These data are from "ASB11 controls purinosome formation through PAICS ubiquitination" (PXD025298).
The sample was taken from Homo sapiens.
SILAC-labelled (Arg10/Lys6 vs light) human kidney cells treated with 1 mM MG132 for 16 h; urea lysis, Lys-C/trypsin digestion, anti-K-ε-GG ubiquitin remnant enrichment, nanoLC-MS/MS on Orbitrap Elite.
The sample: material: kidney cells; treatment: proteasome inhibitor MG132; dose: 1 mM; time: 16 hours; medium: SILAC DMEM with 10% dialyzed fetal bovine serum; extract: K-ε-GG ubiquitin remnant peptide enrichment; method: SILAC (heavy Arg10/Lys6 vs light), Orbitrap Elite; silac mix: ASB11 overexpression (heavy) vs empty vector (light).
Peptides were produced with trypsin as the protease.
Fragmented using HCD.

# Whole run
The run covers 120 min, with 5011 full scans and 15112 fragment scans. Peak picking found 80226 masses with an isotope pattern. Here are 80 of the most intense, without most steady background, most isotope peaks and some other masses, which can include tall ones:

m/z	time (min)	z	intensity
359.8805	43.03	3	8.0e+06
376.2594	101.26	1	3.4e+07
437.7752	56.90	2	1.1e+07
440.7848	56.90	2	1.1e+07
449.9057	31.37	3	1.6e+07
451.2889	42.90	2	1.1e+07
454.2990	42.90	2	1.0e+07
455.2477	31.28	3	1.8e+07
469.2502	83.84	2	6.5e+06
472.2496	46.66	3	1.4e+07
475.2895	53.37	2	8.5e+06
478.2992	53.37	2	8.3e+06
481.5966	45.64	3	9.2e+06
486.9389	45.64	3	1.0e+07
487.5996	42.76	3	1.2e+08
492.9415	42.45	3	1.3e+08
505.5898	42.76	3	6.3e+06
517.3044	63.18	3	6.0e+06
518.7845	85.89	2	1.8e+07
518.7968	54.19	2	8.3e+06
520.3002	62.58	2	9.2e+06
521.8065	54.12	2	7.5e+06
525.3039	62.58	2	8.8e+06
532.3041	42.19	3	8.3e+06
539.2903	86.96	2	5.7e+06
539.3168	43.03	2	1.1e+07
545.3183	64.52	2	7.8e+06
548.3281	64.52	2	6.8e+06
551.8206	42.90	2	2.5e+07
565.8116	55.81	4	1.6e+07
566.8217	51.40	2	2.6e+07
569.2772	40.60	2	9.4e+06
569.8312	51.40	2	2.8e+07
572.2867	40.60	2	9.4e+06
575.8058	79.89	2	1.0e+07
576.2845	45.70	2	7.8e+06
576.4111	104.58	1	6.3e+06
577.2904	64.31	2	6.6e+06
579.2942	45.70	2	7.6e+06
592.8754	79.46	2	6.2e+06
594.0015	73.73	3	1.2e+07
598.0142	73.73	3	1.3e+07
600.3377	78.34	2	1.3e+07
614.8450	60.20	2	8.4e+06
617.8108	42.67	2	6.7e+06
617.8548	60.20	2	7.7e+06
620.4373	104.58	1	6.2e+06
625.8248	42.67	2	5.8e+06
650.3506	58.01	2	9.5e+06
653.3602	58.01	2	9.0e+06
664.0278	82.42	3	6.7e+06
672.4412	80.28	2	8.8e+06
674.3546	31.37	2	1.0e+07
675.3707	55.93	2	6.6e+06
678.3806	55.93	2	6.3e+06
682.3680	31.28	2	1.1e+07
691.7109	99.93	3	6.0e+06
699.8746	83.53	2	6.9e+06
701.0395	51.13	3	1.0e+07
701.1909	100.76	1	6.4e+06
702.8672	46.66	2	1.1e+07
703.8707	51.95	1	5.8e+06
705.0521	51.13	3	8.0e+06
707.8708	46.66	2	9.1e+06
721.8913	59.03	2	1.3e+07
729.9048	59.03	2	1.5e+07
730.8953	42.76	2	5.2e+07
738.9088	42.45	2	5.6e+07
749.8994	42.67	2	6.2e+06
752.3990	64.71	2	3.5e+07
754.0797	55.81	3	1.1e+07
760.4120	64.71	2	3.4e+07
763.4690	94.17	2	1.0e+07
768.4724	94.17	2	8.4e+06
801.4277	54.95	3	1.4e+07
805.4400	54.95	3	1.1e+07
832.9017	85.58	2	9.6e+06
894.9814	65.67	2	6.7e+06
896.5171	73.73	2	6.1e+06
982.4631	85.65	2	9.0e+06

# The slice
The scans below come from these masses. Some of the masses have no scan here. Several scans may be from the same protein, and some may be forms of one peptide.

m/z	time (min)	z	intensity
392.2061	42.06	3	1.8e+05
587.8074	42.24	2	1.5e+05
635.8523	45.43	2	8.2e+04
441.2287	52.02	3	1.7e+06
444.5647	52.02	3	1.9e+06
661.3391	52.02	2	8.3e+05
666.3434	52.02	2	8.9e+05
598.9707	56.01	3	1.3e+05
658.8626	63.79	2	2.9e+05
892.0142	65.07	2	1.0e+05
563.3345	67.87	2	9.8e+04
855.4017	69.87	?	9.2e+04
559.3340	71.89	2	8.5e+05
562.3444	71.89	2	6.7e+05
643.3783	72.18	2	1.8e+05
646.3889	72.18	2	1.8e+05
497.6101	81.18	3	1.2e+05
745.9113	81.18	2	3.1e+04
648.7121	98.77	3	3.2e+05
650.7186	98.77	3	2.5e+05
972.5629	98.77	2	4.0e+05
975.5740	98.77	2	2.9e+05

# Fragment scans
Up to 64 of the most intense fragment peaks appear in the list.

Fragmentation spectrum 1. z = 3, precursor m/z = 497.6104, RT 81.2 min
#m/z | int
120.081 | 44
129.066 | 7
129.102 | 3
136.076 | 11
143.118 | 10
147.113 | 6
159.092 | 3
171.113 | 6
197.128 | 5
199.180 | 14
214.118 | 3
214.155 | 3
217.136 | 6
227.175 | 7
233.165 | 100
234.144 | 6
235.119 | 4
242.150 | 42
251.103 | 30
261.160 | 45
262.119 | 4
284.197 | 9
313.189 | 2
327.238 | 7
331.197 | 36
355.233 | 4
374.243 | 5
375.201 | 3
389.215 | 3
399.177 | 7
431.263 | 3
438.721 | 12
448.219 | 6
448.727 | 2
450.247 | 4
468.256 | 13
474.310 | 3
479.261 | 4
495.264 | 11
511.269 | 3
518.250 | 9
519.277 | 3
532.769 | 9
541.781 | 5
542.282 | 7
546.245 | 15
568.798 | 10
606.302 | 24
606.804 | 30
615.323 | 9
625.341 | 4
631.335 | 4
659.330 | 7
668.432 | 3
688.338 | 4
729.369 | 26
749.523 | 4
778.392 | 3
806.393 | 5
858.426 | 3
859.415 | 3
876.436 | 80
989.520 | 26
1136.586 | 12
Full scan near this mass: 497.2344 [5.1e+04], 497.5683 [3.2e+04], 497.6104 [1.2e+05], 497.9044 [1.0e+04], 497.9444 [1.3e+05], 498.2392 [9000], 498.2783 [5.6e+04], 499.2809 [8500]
Interpreted peaks: 147.113 y1 +K, 234.144 y2 +S, 331.197 y3 +P, 468.256 y4 +H, 615.323 y5 +F, 729.369 y6 +N, 876.436 y7 +F, 438.721 y7++, 989.520 y8 +I, 495.264 y8++, 1136.586 y9 +F, 568.798 y9++, 625.341 y10++ +L, 129.066 b2 +AG, 242.150 b3 +L, 355.233 b4 +L, 129.102 y1-H2O, 313.189 y3-H2O, 450.247 y4-H2O, 858.426 y7-H2O, 859.415 y7-NH3, 214.155 a3, 327.238 a4, 143.118 internal GL-CO, 171.113 internal GL, 199.180 internal LL-CO, 227.175 internal LL, 233.165 internal LF-CO, 235.119 internal HP, 261.160 internal LF, 262.119 internal FN, 284.197 internal GLL, 374.243 internal LLF, 375.201 internal IFN, 399.177 internal NFH, 431.263 internal GLLF, 546.245 internal FNFH, 120.081 immonium F
Peptide candidates:
1. AGLLFIFNFHPSK - high
From: 1,4-alpha-glucan-branching enzyme (GBE1, Q04446)

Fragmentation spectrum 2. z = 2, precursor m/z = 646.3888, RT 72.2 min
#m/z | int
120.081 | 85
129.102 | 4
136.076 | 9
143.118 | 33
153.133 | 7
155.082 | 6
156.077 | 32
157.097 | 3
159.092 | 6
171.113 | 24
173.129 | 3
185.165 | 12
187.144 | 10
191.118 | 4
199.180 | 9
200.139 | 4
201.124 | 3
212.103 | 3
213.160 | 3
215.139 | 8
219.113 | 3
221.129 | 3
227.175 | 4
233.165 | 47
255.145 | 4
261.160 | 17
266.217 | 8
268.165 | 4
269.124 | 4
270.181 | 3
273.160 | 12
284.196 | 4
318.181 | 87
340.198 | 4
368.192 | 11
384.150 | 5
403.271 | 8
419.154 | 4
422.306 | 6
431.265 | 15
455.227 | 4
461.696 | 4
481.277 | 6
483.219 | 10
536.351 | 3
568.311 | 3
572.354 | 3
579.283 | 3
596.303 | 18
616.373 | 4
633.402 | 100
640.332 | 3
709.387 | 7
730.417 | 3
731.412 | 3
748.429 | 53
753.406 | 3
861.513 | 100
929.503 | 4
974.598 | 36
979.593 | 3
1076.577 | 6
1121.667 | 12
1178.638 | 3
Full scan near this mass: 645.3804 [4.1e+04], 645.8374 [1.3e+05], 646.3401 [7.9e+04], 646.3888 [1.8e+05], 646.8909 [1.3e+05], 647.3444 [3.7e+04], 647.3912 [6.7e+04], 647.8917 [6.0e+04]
Interpreted peaks: 153.133 y1 +K(+6), 266.217 y2 +I, 422.306 y4 +GV, 536.351 y5 +N, 633.402 y6 +P, 748.429 y7 +D, 861.513 y8 +I, 974.598 y9 +I, 1121.667 y10 +F, 171.113 b2 +GL, 318.181 b3 +F, 431.265 b4 +I, 616.373 y6-NH3, 730.417 y7-H2O, 143.118 a2, 403.271 a4, 129.102 internal GV-CO, 157.097 internal GV, 185.165 internal VI-CO, 199.180 internal II-CO, 212.103 internal PN, 213.160 internal VI, 227.175 internal II, 233.165 internal LF-CO, 261.160 internal LF, 269.124 internal PNG, 270.181 internal GVI, 368.192 internal PNGV, 384.150 internal DPNG, 481.277 internal PNGVI, 120.081 immonium F, 731.412 y7-H2O 13C
Peptide candidates:
1. GLFIIDPNGVIK(+6) - high
From: Thioredoxin-dependent peroxide reductase, mitochondrial (PRDX3, P30048)

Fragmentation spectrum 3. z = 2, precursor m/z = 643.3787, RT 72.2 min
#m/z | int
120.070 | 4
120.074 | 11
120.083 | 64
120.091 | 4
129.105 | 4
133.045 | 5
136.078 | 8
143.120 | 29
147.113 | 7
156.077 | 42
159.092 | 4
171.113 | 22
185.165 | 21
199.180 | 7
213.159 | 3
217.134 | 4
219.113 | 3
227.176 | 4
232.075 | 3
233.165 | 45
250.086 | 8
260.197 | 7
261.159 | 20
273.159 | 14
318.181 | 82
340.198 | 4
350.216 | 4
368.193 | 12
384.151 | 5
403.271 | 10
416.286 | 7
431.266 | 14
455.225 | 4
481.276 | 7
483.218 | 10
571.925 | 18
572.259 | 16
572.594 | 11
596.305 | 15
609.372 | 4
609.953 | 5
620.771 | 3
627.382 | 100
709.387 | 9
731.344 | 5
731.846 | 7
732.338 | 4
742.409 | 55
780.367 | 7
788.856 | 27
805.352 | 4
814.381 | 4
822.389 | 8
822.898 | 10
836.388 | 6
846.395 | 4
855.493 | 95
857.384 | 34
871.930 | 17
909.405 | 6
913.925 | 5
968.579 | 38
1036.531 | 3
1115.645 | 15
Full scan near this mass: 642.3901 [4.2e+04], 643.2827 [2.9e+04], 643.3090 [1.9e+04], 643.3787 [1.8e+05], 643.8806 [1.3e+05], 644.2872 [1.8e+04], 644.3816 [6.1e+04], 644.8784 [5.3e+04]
Compared with scan 2, this peptide measures about 6.02 Da lighter. Shared peaks include scan 2's b2, b3 and b4. Moved by the same mass: scan 2's y1 to 147.113, y2 to 260.197, y4 to 416.286, y6 to 627.382, y7 to 742.409.
Interpreted peaks: 147.113 y1 +K, 260.197 y2 +I, 416.286 y4 +GV, 627.382 y6 +PN, 742.409 y7 +D, 855.493 y8 +I, 968.579 y9 +I, 1115.645 y10 +F, 171.113 b2 +GL, 318.181 b3 +F, 431.266 b4 +I, 129.105 y1-H2O, 143.120 a2, 403.271 a4, 185.165 internal VI-CO, 199.180 internal II-CO, 213.159 internal VI, 227.176 internal II, 233.165 internal LF-CO, 261.159 internal LF, 368.193 internal PNGV, 384.151 internal DPNG, 481.276 internal PNGVI, 120.083 immonium F
Peptide candidates:
1. GLFIIDPNGVIK - high
From: Thioredoxin-dependent peroxide reductase, mitochondrial (PRDX3, P30048)

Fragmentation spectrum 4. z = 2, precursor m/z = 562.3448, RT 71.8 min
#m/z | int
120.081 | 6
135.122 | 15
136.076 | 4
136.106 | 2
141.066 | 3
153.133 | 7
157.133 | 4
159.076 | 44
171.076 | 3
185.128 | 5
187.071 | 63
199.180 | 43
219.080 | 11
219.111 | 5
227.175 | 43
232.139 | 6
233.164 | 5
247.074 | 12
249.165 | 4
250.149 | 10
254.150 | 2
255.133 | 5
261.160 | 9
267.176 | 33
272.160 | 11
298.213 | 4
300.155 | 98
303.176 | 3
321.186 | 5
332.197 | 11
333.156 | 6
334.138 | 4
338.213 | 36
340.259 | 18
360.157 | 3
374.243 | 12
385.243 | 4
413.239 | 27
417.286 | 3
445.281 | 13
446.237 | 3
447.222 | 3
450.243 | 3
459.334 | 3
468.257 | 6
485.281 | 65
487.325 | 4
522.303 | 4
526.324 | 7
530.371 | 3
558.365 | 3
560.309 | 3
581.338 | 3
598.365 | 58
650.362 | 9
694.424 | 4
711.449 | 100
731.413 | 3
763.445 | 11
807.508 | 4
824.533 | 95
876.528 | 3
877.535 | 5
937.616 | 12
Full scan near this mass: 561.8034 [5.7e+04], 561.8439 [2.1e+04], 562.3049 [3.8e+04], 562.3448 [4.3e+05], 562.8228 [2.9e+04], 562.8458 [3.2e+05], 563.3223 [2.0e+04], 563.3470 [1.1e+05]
Interpreted peaks: 153.133 y1 +K(+6), 267.176 y2 +N, 338.213 y3 +A, 485.281 y4 +F, 598.365 y5 +I, 711.449 y6 +L, 824.533 y7 +L, 937.616 y8 +L, 187.071 b2 +DA, 300.155 b3 +L, 413.239 b4 +L, 526.324 b5 +L, 135.122 y1-H2O, 136.106 y1-NH3, 249.165 y2-H2O, 250.149 y2-NH3, 321.186 y3-NH3, 468.257 y4-NH3, 581.338 y5-NH3, 694.424 y6-NH3, 807.508 y7-NH3, 159.076 a2, 272.160 a3, 385.243 a4, 157.133 internal AL-CO, 185.128 internal AL, 199.180 internal LL-CO, 219.111 internal FA, 227.175 internal LL, 233.164 internal IF-CO, 261.160 internal IF, 298.213 internal ALL, 332.197 internal IFA, 333.156 internal FAN, 340.259 internal LLL, 374.243 internal LIF, 445.281 internal LIFA, 446.237 internal IFAN, 487.325 internal LLIF, 120.081 immonium F
Peptide candidates:
1. DALLLIFANK(+6) - low
2. DAIILIFANK(+6) - low
From: E3 ubiquitin-protein ligase TRIM23 (TRIM23, P36406) (or a close relative)

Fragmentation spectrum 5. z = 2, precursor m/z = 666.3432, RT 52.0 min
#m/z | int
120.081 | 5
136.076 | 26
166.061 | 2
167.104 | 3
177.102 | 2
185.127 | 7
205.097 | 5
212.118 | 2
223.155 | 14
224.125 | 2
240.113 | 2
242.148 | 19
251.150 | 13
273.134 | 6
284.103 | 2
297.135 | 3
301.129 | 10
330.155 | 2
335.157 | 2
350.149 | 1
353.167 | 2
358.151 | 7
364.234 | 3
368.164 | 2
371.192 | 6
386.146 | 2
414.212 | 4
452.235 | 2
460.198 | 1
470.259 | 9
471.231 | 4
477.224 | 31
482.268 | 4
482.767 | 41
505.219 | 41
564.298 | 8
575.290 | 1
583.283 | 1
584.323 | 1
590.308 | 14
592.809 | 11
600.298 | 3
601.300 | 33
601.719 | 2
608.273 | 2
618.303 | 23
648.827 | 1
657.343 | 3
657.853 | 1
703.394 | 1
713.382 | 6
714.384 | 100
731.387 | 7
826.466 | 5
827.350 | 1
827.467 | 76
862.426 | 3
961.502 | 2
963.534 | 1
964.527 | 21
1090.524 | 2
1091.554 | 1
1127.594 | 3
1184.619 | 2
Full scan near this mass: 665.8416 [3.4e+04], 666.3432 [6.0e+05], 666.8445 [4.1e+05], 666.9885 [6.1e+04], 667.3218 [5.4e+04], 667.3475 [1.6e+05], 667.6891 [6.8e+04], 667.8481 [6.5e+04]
Interpreted peaks: 185.127 y1 +R(+10), 242.148 y2 +G, 371.192 y3 +E, 470.259 y4 +V, 601.300 y5 +M, 714.384 y6 +I, 827.467 y7 +I, 964.527 y8 +H, 482.767 y8++, 1127.594 y9 +Y, 564.298 y9++, 1184.619 y10 +G, 592.809 y10++, 205.097 b2 +FG, 368.164 b3 +Y, 505.219 b4 +H, 618.303 b5 +I, 731.387 b6 +I, 862.426 b7 +M, 961.502 b8 +V, 350.149 b3-H2O, 600.298 b5-H2O, 713.382 b6-H2O, 177.102 a2, 477.224 a4, 590.308 a5, 703.394 a6, 657.343 precursor-H2O++, 223.155 internal HI-CO, 251.150 internal HI, 273.134 internal YH-CO, 301.129 internal YH, 358.151 internal GYH, 364.234 internal HII, 414.212 internal YHI, 471.231 internal GYHI, 120.081 immonium F, 136.076 immonium Y, 657.853 precursor-H2O++ 13C
Peptide candidates:
1. FGYHIIMVEGR(+10) - high
From: Peptidyl-prolyl cis-trans isomerase NIMA-interacting 4 (PIN4, Q9Y237)

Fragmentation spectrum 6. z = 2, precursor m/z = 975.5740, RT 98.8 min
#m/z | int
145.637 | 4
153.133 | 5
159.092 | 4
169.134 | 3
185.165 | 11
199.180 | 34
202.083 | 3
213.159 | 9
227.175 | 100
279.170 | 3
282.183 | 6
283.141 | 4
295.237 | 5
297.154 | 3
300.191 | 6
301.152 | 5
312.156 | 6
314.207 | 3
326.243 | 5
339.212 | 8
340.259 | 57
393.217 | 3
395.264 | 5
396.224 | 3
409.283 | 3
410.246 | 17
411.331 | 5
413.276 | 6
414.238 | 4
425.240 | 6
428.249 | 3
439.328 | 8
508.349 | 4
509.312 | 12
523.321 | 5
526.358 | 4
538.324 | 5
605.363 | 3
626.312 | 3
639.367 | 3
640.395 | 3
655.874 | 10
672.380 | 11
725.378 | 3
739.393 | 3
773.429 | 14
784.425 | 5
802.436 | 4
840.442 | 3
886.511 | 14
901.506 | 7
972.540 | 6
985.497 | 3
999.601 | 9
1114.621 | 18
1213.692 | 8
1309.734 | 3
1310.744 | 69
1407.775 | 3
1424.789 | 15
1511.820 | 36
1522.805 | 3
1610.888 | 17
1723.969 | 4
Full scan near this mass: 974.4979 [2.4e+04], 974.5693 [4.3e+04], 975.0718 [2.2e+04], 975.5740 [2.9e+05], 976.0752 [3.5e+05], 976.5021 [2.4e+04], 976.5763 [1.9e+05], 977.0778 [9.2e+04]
Interpreted peaks: 153.133 y1 +K(+6), 339.212 y2 +W, 410.246 y3 +A, 509.312 y4 +V, 672.380 y5 +Y, 773.429 y6 +T, 886.511 y7 +L, 999.601 y8 +I, 1114.621 y9 +D, 1213.692 y10 +V, 1310.744 y11 +P, 655.874 y11++, 1424.789 y12 +N, 1511.820 y13 +S, 1610.888 y14 +V, 1723.969 y15 +I, 227.175 b2 +LL, 340.259 b3 +I, 439.328 b4 +V, 526.358 b5 +S, 508.349 b5-H2O, 199.180 a2, 411.331 a4, 185.165 internal IV-CO, 202.083 internal SN, 213.159 internal IV, 282.183 internal IVS-H2O, 283.141 internal VSN-H2O, 300.191 internal IVS, 301.152 internal VSN, 312.156 internal PVD, 326.243 internal LIV, 413.276 internal LIVS, 414.238 internal IVSN, 425.240 internal PVDI, 538.324 internal PVDIL, 639.367 internal PVDILT, 159.092 immonium W
Peptide candidates:
1. LLIVSNPVDILTYVAWK(+6) - low
2. LIIVSNPVDILTYVAWK(+6) - low
From: L-lactate dehydrogenase A chain (LDHA, P00338) (or a close relative)

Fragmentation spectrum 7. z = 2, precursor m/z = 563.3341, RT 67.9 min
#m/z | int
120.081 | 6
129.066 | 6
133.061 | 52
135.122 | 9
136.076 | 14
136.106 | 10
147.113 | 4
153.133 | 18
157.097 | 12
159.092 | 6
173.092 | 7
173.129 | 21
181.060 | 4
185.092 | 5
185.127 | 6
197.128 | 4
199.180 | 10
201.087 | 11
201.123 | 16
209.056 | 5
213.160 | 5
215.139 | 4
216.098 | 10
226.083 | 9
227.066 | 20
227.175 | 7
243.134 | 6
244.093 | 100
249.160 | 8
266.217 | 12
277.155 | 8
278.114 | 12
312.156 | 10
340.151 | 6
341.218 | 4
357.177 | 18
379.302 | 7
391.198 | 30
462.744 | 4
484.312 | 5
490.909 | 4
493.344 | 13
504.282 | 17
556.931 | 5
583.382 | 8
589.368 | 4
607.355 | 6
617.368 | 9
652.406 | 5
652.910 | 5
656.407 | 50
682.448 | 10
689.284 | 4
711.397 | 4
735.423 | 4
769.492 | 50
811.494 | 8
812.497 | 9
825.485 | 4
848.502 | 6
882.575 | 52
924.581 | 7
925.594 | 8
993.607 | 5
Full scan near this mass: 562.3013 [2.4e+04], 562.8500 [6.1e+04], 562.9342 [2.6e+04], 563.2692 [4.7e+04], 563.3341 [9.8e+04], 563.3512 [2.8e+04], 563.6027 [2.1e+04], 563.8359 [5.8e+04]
Interpreted peaks: 153.133 y1 +K(+6), 266.217 y2 +L, 379.302 y3 +L, 493.344 y4 +N, 656.407 y5 +Y, 769.492 y6 +I, 882.575 y7 +L, 244.093 b2 +DQ, 357.177 b3 +L, 135.122 y1-H2O, 136.106 y1-NH3, 993.607 y8-NH3, 226.083 b2-H2O, 227.066 b2-NH3, 340.151 b3-NH3, 216.098 a2, 199.180 internal LI-CO, 227.175 internal LI, 249.160 internal IY-CO, 277.155 internal IY, 278.114 internal YN, 341.218 internal NLL, 391.198 internal IYN, 504.282 internal LIYN, 136.076 immonium Y
Peptide candidates:
1. DQLIYNLLK(+6) - high
From: L-lactate dehydrogenase A chain (LDHA, P00338)

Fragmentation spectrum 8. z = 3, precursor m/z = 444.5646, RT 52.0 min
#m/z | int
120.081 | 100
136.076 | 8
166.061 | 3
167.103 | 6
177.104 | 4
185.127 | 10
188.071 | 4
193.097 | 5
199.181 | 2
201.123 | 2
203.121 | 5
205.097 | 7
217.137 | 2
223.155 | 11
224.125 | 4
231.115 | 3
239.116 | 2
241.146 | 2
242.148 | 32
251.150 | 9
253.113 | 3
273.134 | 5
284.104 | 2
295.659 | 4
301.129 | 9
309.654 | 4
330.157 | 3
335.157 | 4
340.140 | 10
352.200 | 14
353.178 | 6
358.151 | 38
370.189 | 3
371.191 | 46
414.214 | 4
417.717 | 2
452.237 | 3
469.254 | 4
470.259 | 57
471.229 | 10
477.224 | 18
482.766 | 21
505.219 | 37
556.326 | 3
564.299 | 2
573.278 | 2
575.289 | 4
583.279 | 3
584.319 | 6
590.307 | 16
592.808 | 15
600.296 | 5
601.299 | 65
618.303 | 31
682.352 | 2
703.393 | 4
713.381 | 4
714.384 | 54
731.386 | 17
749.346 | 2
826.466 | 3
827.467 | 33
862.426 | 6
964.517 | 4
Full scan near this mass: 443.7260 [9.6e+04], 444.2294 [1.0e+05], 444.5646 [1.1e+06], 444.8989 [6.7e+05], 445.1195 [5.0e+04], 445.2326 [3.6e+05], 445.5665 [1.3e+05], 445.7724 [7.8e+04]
Same neutral mass as scan 5, in a different charge state and at about the same time. The peaks in common include that scan's y4, y5, y6, y7, y8, y8++, y9++ and y10++.
Interpreted peaks: 185.127 y1 +R(+10), 242.148 y2 +G, 371.191 y3 +E, 470.259 y4 +V, 601.299 y5 +M, 714.384 y6 +I, 827.467 y7 +I, 964.517 y8 +H, 482.766 y8++, 564.299 y9++ +Y, 592.808 y10++ +G, 205.097 b2 +FG, 505.219 b4 +YH, 253.113 b4++, 618.303 b5 +I, 309.654 b5++, 731.386 b6 +I, 862.426 b7 +M, 353.178 y3-H2O, 600.296 b5-H2O, 713.381 b6-H2O, 177.104 a2, 477.224 a4, 590.307 a5, 703.393 a6, 203.121 internal MV-CO, 223.155 internal HI-CO, 231.115 internal MV, 251.150 internal HI, 273.134 internal YH-CO, 301.129 internal YH, 358.151 internal GYH, 414.214 internal YHI, 471.229 internal GYHI, 120.081 immonium F, 136.076 immonium Y
Peptide candidates:
1. FGYHIIMVEGR(+10) - high
From: Peptidyl-prolyl cis-trans isomerase NIMA-interacting 4 (PIN4, Q9Y237)

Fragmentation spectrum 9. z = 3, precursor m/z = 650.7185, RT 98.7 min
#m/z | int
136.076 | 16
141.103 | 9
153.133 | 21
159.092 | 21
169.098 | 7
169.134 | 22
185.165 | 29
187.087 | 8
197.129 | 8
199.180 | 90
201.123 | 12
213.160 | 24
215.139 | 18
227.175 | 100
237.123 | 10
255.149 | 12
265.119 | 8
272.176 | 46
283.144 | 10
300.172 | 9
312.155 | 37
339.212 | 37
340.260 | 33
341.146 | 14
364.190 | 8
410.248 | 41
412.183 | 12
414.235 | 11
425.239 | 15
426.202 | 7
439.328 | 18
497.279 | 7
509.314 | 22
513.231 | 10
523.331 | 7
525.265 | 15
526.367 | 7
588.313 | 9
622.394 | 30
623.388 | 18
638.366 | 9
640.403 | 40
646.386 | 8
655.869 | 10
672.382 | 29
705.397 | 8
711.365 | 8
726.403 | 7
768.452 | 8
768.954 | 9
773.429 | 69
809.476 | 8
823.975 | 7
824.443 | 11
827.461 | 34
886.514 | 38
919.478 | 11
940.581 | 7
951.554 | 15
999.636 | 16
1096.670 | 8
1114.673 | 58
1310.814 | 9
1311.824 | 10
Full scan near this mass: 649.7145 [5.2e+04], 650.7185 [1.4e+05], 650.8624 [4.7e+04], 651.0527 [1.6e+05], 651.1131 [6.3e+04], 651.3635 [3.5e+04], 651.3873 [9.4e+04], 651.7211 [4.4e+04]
Interpreted peaks: 153.133 y1 +K(+6), 339.212 y2 +W, 410.248 y3 +A, 509.314 y4 +V, 672.382 y5 +Y, 773.429 y6 +T, 886.514 y7 +L, 227.175 b2 +LL, 340.260 b3 +I, 439.328 b4 +V, 640.403 b6 +SN, 951.554 b9 +PVD, 622.394 b6-H2O, 199.180 a2, 169.134 internal PV-CO, 185.165 internal IV-CO, 197.129 internal PV, 213.160 internal IV, 215.139 internal LT, 237.123 internal TY-CO, 265.119 internal TY, 312.155 internal PVD, 364.190 internal TYV, 414.235 internal IVSN, 425.239 internal PVDI, 426.202 internal NPVD, 136.076 immonium Y, 159.092 immonium W, 623.388 b6-H2O 13C
Peptide candidates:
1. LLIVSNPVDILTYVAWK(+6) - low
2. LIIVSNPVDILTYVAWK(+6) - low
From: L-lactate dehydrogenase A chain (LDHA, P00338) (or a close relative)

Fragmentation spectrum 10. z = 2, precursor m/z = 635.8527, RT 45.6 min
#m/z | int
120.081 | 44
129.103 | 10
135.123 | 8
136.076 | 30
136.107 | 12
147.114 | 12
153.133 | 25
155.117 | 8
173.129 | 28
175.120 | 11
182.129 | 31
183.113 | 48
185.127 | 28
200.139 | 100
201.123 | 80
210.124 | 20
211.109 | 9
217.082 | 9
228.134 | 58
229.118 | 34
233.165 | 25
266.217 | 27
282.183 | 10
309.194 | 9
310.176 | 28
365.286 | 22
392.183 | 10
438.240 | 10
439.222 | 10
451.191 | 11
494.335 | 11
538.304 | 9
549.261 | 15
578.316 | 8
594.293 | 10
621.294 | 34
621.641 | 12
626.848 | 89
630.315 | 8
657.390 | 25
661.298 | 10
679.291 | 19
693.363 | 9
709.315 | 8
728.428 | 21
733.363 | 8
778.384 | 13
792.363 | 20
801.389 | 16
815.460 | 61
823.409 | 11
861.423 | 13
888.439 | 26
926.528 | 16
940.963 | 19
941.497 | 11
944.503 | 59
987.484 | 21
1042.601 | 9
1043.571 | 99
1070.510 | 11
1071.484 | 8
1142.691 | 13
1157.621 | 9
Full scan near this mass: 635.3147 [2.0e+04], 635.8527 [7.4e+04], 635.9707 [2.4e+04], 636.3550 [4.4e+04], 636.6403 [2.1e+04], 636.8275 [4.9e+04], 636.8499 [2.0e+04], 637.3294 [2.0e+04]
Interpreted peaks: 153.133 y1 +K(+6), 266.217 y2 +I, 365.286 y3 +V, 657.390 y5 +YE, 728.428 y6 +A, 815.460 y7 +S, 944.503 y8 +E, 1043.571 y9 +V, 228.134 b2 +QV, 135.123 y1-H2O, 136.107 y1-NH3, 210.124 b2-H2O, 211.109 b2-NH3, 309.194 b3-H2O, 310.176 b3-NH3, 439.222 b4-NH3, 987.484 b9-H2O, 200.139 a2, 626.848 precursor-H2O++, 201.123 internal VE-CO, 217.082 internal ES, 229.118 internal VE, 392.183 internal YEV, 136.076 immonium Y
Peptide candidates:
1. QVVESAYEVIK(+6) - high
From: L-lactate dehydrogenase A chain (LDHA, P00338)

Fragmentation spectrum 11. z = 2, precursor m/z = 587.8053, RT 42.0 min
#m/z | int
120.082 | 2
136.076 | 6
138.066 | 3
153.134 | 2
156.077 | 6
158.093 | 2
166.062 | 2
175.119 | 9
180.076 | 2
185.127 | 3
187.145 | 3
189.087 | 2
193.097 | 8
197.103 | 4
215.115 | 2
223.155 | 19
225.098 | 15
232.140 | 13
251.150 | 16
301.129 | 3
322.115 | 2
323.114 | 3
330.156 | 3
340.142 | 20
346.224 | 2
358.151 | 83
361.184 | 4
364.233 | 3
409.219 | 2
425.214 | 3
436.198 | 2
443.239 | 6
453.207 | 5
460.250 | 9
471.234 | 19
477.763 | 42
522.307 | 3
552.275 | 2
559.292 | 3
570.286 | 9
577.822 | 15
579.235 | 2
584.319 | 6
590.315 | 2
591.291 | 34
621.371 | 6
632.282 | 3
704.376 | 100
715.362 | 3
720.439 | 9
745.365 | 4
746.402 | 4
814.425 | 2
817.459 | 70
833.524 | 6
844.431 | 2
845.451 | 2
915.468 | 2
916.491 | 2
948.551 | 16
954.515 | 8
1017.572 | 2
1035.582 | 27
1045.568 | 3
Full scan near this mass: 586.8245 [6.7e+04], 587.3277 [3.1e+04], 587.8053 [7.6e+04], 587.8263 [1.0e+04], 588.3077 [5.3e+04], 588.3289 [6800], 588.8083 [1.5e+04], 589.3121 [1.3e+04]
Interpreted peaks: 175.119 y1 +R, 232.140 y2 +G, 361.184 y3 +E, 460.250 y4 +V, 591.291 y5 +M, 704.376 y6 +I, 817.459 y7 +I, 954.515 y8 +H, 477.763 y8++, 559.292 y9++ +Y, 358.151 b3 +GYH, 471.234 b4 +I, 584.319 b5 +I, 715.362 b6 +M, 814.425 b7 +V, 158.093 y1-NH3, 215.115 y2-NH3, 340.142 b3-H2O, 193.097 a2, 330.156 a3, 443.239 a4, 223.155 internal HI-CO, 251.150 internal HI, 301.129 internal YH, 364.233 internal HII, 136.076 immonium Y
Peptide candidates:
1. GYHIIMVEGR - high
From: Peptidyl-prolyl cis-trans isomerase NIMA-interacting 4 (PIN4, Q9Y237)

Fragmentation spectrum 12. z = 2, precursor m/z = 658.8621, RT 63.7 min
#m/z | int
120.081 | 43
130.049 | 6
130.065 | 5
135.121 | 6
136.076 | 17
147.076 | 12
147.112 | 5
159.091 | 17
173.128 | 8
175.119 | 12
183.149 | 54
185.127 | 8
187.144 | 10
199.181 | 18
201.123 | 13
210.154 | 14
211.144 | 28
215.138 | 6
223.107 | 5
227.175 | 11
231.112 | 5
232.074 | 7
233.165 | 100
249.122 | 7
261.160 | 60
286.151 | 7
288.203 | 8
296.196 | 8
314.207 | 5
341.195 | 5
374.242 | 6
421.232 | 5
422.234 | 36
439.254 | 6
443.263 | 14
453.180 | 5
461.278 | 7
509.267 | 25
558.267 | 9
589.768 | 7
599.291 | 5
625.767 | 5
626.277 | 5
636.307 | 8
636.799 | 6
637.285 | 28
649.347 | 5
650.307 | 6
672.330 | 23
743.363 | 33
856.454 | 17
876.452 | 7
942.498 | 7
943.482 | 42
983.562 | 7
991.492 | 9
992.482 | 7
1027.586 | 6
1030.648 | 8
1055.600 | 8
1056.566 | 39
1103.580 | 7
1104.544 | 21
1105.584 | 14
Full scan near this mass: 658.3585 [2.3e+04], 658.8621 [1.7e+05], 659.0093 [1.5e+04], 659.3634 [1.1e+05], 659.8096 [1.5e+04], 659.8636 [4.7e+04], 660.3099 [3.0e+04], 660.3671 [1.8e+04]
Interpreted peaks: 210.154 y2 +GK(+6), 422.234 y4 +PD, 509.267 y5 +S, 672.330 y6 +Y, 743.363 y7 +A, 856.454 y8 +I, 943.482 y9 +S, 1056.566 y10 +L, 261.160 b2 +FI, 374.242 b3 +L, 461.278 b4 +S, 135.121 y1-H2O, 443.263 b4-H2O, 233.165 a2, 173.128 internal LS-CO, 185.127 internal IA, 199.181 internal IL-CO, 201.123 internal LS, 227.175 internal IL, 296.196 internal ILS-H2O, 314.207 internal ILS, 120.081 immonium F, 136.076 immonium Y
Peptide candidates:
1. FILSIAYSPDGK(+6) - high
From: Superkiller complex protein 8 (SKIC8, Q9GZS3)

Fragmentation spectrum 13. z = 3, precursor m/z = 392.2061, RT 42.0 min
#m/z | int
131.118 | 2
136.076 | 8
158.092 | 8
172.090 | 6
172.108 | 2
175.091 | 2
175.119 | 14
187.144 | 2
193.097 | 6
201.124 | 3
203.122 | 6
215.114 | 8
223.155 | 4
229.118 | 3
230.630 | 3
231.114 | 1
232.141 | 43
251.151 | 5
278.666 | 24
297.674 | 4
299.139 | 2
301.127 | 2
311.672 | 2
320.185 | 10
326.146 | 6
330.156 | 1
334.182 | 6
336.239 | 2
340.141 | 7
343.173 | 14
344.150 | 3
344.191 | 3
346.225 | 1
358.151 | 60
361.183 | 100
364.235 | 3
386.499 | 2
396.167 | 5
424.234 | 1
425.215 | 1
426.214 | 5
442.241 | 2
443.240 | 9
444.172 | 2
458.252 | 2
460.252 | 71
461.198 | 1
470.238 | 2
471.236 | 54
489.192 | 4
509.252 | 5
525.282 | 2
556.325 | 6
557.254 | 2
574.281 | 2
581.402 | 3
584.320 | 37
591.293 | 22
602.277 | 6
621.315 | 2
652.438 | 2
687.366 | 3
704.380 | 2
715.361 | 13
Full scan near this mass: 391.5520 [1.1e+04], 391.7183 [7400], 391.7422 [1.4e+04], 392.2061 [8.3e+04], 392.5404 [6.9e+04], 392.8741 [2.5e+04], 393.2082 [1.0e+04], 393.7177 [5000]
The same neutral mass as scan 11, in a different charge state and at about the same time. Recurring here: scan 11's b5, b6, y1, y2, y3, y4, y5 and y6.
Interpreted peaks: 175.119 y1 +R, 232.141 y2 +G, 361.183 y3 +E, 460.252 y4 +V, 230.630 y4++, 591.293 y5 +M, 704.380 y6 +I, 358.151 b3 +GYH, 471.236 b4 +I, 584.320 b5 +I, 715.361 b6 +M, 158.092 y1-NH3, 215.114 y2-NH3, 343.173 y3-H2O, 172.090 y3-H2O++, 442.241 y4-H2O, 340.141 b3-H2O, 193.097 a2, 330.156 a3, 443.240 a4, 556.325 a5, 687.366 a6, 201.124 internal VE-CO, 203.122 internal MV-CO, 223.155 internal HI-CO, 229.118 internal VE, 231.114 internal MV, 251.151 internal HI, 301.127 internal YH, 364.235 internal HII, 136.076 immonium Y
Peptide candidates:
1. GYHIIMVEGR - high
From: Peptidyl-prolyl cis-trans isomerase NIMA-interacting 4 (PIN4, Q9Y237)

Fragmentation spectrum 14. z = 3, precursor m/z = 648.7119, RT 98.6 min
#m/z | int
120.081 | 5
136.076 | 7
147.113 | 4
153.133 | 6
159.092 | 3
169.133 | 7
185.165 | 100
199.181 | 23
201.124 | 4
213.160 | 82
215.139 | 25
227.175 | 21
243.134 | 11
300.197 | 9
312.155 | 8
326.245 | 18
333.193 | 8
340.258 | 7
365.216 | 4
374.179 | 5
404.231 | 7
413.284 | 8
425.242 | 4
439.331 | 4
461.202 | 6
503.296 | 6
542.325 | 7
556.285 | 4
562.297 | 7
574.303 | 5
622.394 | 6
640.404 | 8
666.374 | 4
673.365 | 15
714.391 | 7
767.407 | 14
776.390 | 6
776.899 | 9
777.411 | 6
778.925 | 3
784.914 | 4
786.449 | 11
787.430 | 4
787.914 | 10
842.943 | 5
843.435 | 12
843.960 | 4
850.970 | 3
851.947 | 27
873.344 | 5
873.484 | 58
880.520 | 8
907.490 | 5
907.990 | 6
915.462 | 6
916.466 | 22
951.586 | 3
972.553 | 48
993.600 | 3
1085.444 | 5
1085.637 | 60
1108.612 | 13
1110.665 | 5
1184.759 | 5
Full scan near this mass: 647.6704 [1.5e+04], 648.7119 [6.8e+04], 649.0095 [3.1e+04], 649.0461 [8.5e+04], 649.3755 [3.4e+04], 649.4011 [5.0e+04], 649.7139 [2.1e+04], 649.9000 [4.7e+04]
Interpreted peaks: 147.113 y1 +K, 333.193 y2 +W, 404.231 y3 +A, 503.296 y4 +V, 666.374 y5 +Y, 767.407 y6 +T, 880.520 y7 +L, 993.600 y8 +I, 1108.612 y9 +D, 227.175 b2 +LL, 340.258 b3 +I, 439.331 b4 +V, 640.404 b6 +SN, 951.586 b9 +PVD, 850.970 y15-NH3++, 907.490 y16-NH3++, 622.394 b6-H2O, 199.181 a2, 136.076 immonium Y, 159.092 immonium W, 907.990 y16-NH3++ 13C
Peptide candidates:
1. LLIVSNPVDILTYVAWK - fairly high
2. LIIVSNPVDILTYVAWK - very low
From: L-lactate dehydrogenase A chain (LDHA, P00338) (or a close relative)

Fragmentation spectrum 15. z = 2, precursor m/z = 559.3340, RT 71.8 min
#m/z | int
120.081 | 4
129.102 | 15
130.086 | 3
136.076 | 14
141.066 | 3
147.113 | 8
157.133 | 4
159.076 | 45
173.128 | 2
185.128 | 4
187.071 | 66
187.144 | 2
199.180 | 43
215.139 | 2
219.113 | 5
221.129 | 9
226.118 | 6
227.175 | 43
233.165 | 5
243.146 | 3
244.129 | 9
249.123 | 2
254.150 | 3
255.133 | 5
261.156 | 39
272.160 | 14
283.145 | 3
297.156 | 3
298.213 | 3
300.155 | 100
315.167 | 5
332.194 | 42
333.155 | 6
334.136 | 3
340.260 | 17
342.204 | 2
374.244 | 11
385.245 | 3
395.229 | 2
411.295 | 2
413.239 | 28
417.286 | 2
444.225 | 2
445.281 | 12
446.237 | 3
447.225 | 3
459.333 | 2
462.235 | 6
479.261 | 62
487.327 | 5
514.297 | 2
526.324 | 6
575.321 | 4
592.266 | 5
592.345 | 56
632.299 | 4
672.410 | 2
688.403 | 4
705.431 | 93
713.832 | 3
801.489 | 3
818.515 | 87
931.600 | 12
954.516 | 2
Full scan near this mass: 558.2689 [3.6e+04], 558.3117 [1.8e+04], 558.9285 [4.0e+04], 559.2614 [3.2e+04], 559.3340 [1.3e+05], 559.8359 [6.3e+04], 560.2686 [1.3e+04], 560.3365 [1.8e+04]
Interpreted peaks: 147.113 y1 +K, 261.156 y2 +N, 332.194 y3 +A, 479.261 y4 +F, 592.345 y5 +I, 705.431 y6 +L, 818.515 y7 +L, 931.600 y8 +L, 187.071 b2 +DA, 300.155 b3 +L, 413.239 b4 +L, 526.324 b5 +L, 129.102 y1-H2O, 130.086 y1-NH3, 243.146 y2-H2O, 244.129 y2-NH3, 315.167 y3-NH3, 462.235 y4-NH3, 575.321 y5-NH3, 688.403 y6-NH3, 801.489 y7-NH3, 395.229 b4-H2O, 159.076 a2, 272.160 a3, 385.245 a4, 157.133 internal AL-CO, 185.128 internal AL, 199.180 internal LL-CO, 219.113 internal FA, 227.175 internal LL, 298.213 internal ALL, 333.155 internal FAN, 340.260 internal LLL, 374.244 internal LIF, 411.295 internal ALLL, 445.281 internal LIFA, 446.237 internal IFAN, 487.327 internal LLIF, 120.081 immonium F
Peptide candidates:
1. DALLLIFANK - low
2. DAIILIFANK - low
From: E3 ubiquitin-protein ligase TRIM23 (TRIM23, P36406) (or a close relative)

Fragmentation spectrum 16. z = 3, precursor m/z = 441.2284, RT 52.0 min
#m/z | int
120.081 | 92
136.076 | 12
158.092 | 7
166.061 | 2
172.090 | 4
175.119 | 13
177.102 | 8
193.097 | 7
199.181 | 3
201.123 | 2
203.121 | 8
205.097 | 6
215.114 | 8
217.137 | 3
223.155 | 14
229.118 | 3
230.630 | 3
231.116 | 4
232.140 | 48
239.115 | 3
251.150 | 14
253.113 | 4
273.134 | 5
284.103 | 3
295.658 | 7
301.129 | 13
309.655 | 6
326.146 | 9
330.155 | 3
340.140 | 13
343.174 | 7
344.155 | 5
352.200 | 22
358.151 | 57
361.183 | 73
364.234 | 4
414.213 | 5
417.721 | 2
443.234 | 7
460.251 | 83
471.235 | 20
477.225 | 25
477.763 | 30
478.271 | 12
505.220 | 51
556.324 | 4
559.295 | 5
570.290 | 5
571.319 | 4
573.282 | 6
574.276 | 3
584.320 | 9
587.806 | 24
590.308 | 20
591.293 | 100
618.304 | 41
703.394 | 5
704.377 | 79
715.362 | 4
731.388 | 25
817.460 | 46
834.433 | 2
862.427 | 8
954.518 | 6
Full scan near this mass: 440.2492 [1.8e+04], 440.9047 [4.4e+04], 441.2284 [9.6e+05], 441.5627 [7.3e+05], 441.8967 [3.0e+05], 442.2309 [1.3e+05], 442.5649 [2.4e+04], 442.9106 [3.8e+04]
Compared with scan 5, the neutral mass is about 10.01 Da lighter. Shared peaks include scan 5's b2, b4, b5, b6 and b7. Moved by the same mass: that scan's y1 to 175.119, y2 to 232.140, y3 to 361.183, y4 to 460.251, y5 to 591.293.
Interpreted peaks: 175.119 y1 +R, 232.140 y2 +G, 361.183 y3 +E, 460.251 y4 +V, 230.630 y4++, 591.293 y5 +M, 704.377 y6 +I, 817.460 y7 +I, 954.518 y8 +H, 477.763 y8++, 559.295 y9++ +Y, 587.806 y10++ +G, 205.097 b2 +FG, 505.220 b4 +YH, 253.113 b4++, 618.304 b5 +I, 309.655 b5++, 731.388 b6 +I, 862.427 b7 +M, 158.092 y1-NH3, 215.114 y2-NH3, 343.174 y3-H2O, 344.155 y3-NH3, 172.090 y3-H2O++, 573.282 y5-H2O, 177.102 a2, 477.225 a4, 590.308 a5, 703.394 a6, 834.433 a7, 201.123 internal VE-CO, 203.121 internal MV-CO, 223.155 internal HI-CO, 229.118 internal VE, 231.116 internal MV, 251.150 internal HI, 273.134 internal YH-CO, 301.129 internal YH, 358.151 internal GYH, 364.234 internal HII, 414.213 internal YHI, 471.235 internal GYHI, 120.081 immonium F, 136.076 immonium Y, 478.271 y8++ 13C, 574.276 y5-H2O 13C
Peptide candidates:
1. FGYHIIMVEGR - high
From: Peptidyl-prolyl cis-trans isomerase NIMA-interacting 4 (PIN4, Q9Y237)

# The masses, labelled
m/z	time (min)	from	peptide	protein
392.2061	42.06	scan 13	GYHIIMVEGR	PIN4
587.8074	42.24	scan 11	GYHIIMVEGR	PIN4
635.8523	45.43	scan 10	QVVESAYEVIK(+6)	LDHA
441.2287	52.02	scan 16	FGYHIIMVEGR	PIN4
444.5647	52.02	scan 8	FGYHIIMVEGR(+10)	PIN4
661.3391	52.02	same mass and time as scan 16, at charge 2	FGYHIIMVEGR	PIN4
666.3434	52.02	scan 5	FGYHIIMVEGR(+10)	PIN4
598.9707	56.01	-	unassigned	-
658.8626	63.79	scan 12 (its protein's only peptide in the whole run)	FILSIAYSPDGK(+6)	SKIC8 (rests on one peptide)
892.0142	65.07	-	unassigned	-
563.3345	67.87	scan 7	DQLIYNLLK(+6)	LDHA
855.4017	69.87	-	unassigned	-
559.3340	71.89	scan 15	DALLLIFANK (I or L uncertain)	TRIM23 (or a close relative)
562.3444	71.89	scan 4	DALLLIFANK(+6) (I or L uncertain)	TRIM23 (or a close relative)
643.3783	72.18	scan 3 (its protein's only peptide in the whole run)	GLFIIDPNGVIK	PRDX3 (rests on one peptide)
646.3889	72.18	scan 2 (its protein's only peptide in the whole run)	GLFIIDPNGVIK(+6)	PRDX3 (rests on one peptide)
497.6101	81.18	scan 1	AGLLFIFNFHPSK	GBE1
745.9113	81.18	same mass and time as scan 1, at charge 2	AGLLFIFNFHPSK	GBE1
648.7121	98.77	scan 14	LLIVSNPVDILTYVAWK	LDHA (or a close relative)
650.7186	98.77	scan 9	LLIVSNPVDILTYVAWK(+6) (I or L uncertain)	LDHA (or a close relative)
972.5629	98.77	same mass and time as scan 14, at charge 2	LLIVSNPVDILTYVAWK	LDHA (or a close relative)
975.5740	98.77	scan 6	LLIVSNPVDILTYVAWK(+6) (I or L uncertain)	LDHA (or a close relative)

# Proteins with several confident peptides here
- Scans 5, 8, 11, 13 and 16: 2 peptides of Peptidyl-prolyl cis-trans isomerase NIMA-interacting 4 (PIN4, Q9Y237). These scans cover residues 120-130 of its 131 residues.
- Scans 6, 7, 9, 10 and 14: 3 peptides of L-lactate dehydrogenase A chain (LDHA, P00338). These scans cover residues 6-14, 133-149 and 233-243 of its 332 residues. 1 of the peptides could also come from a close relative.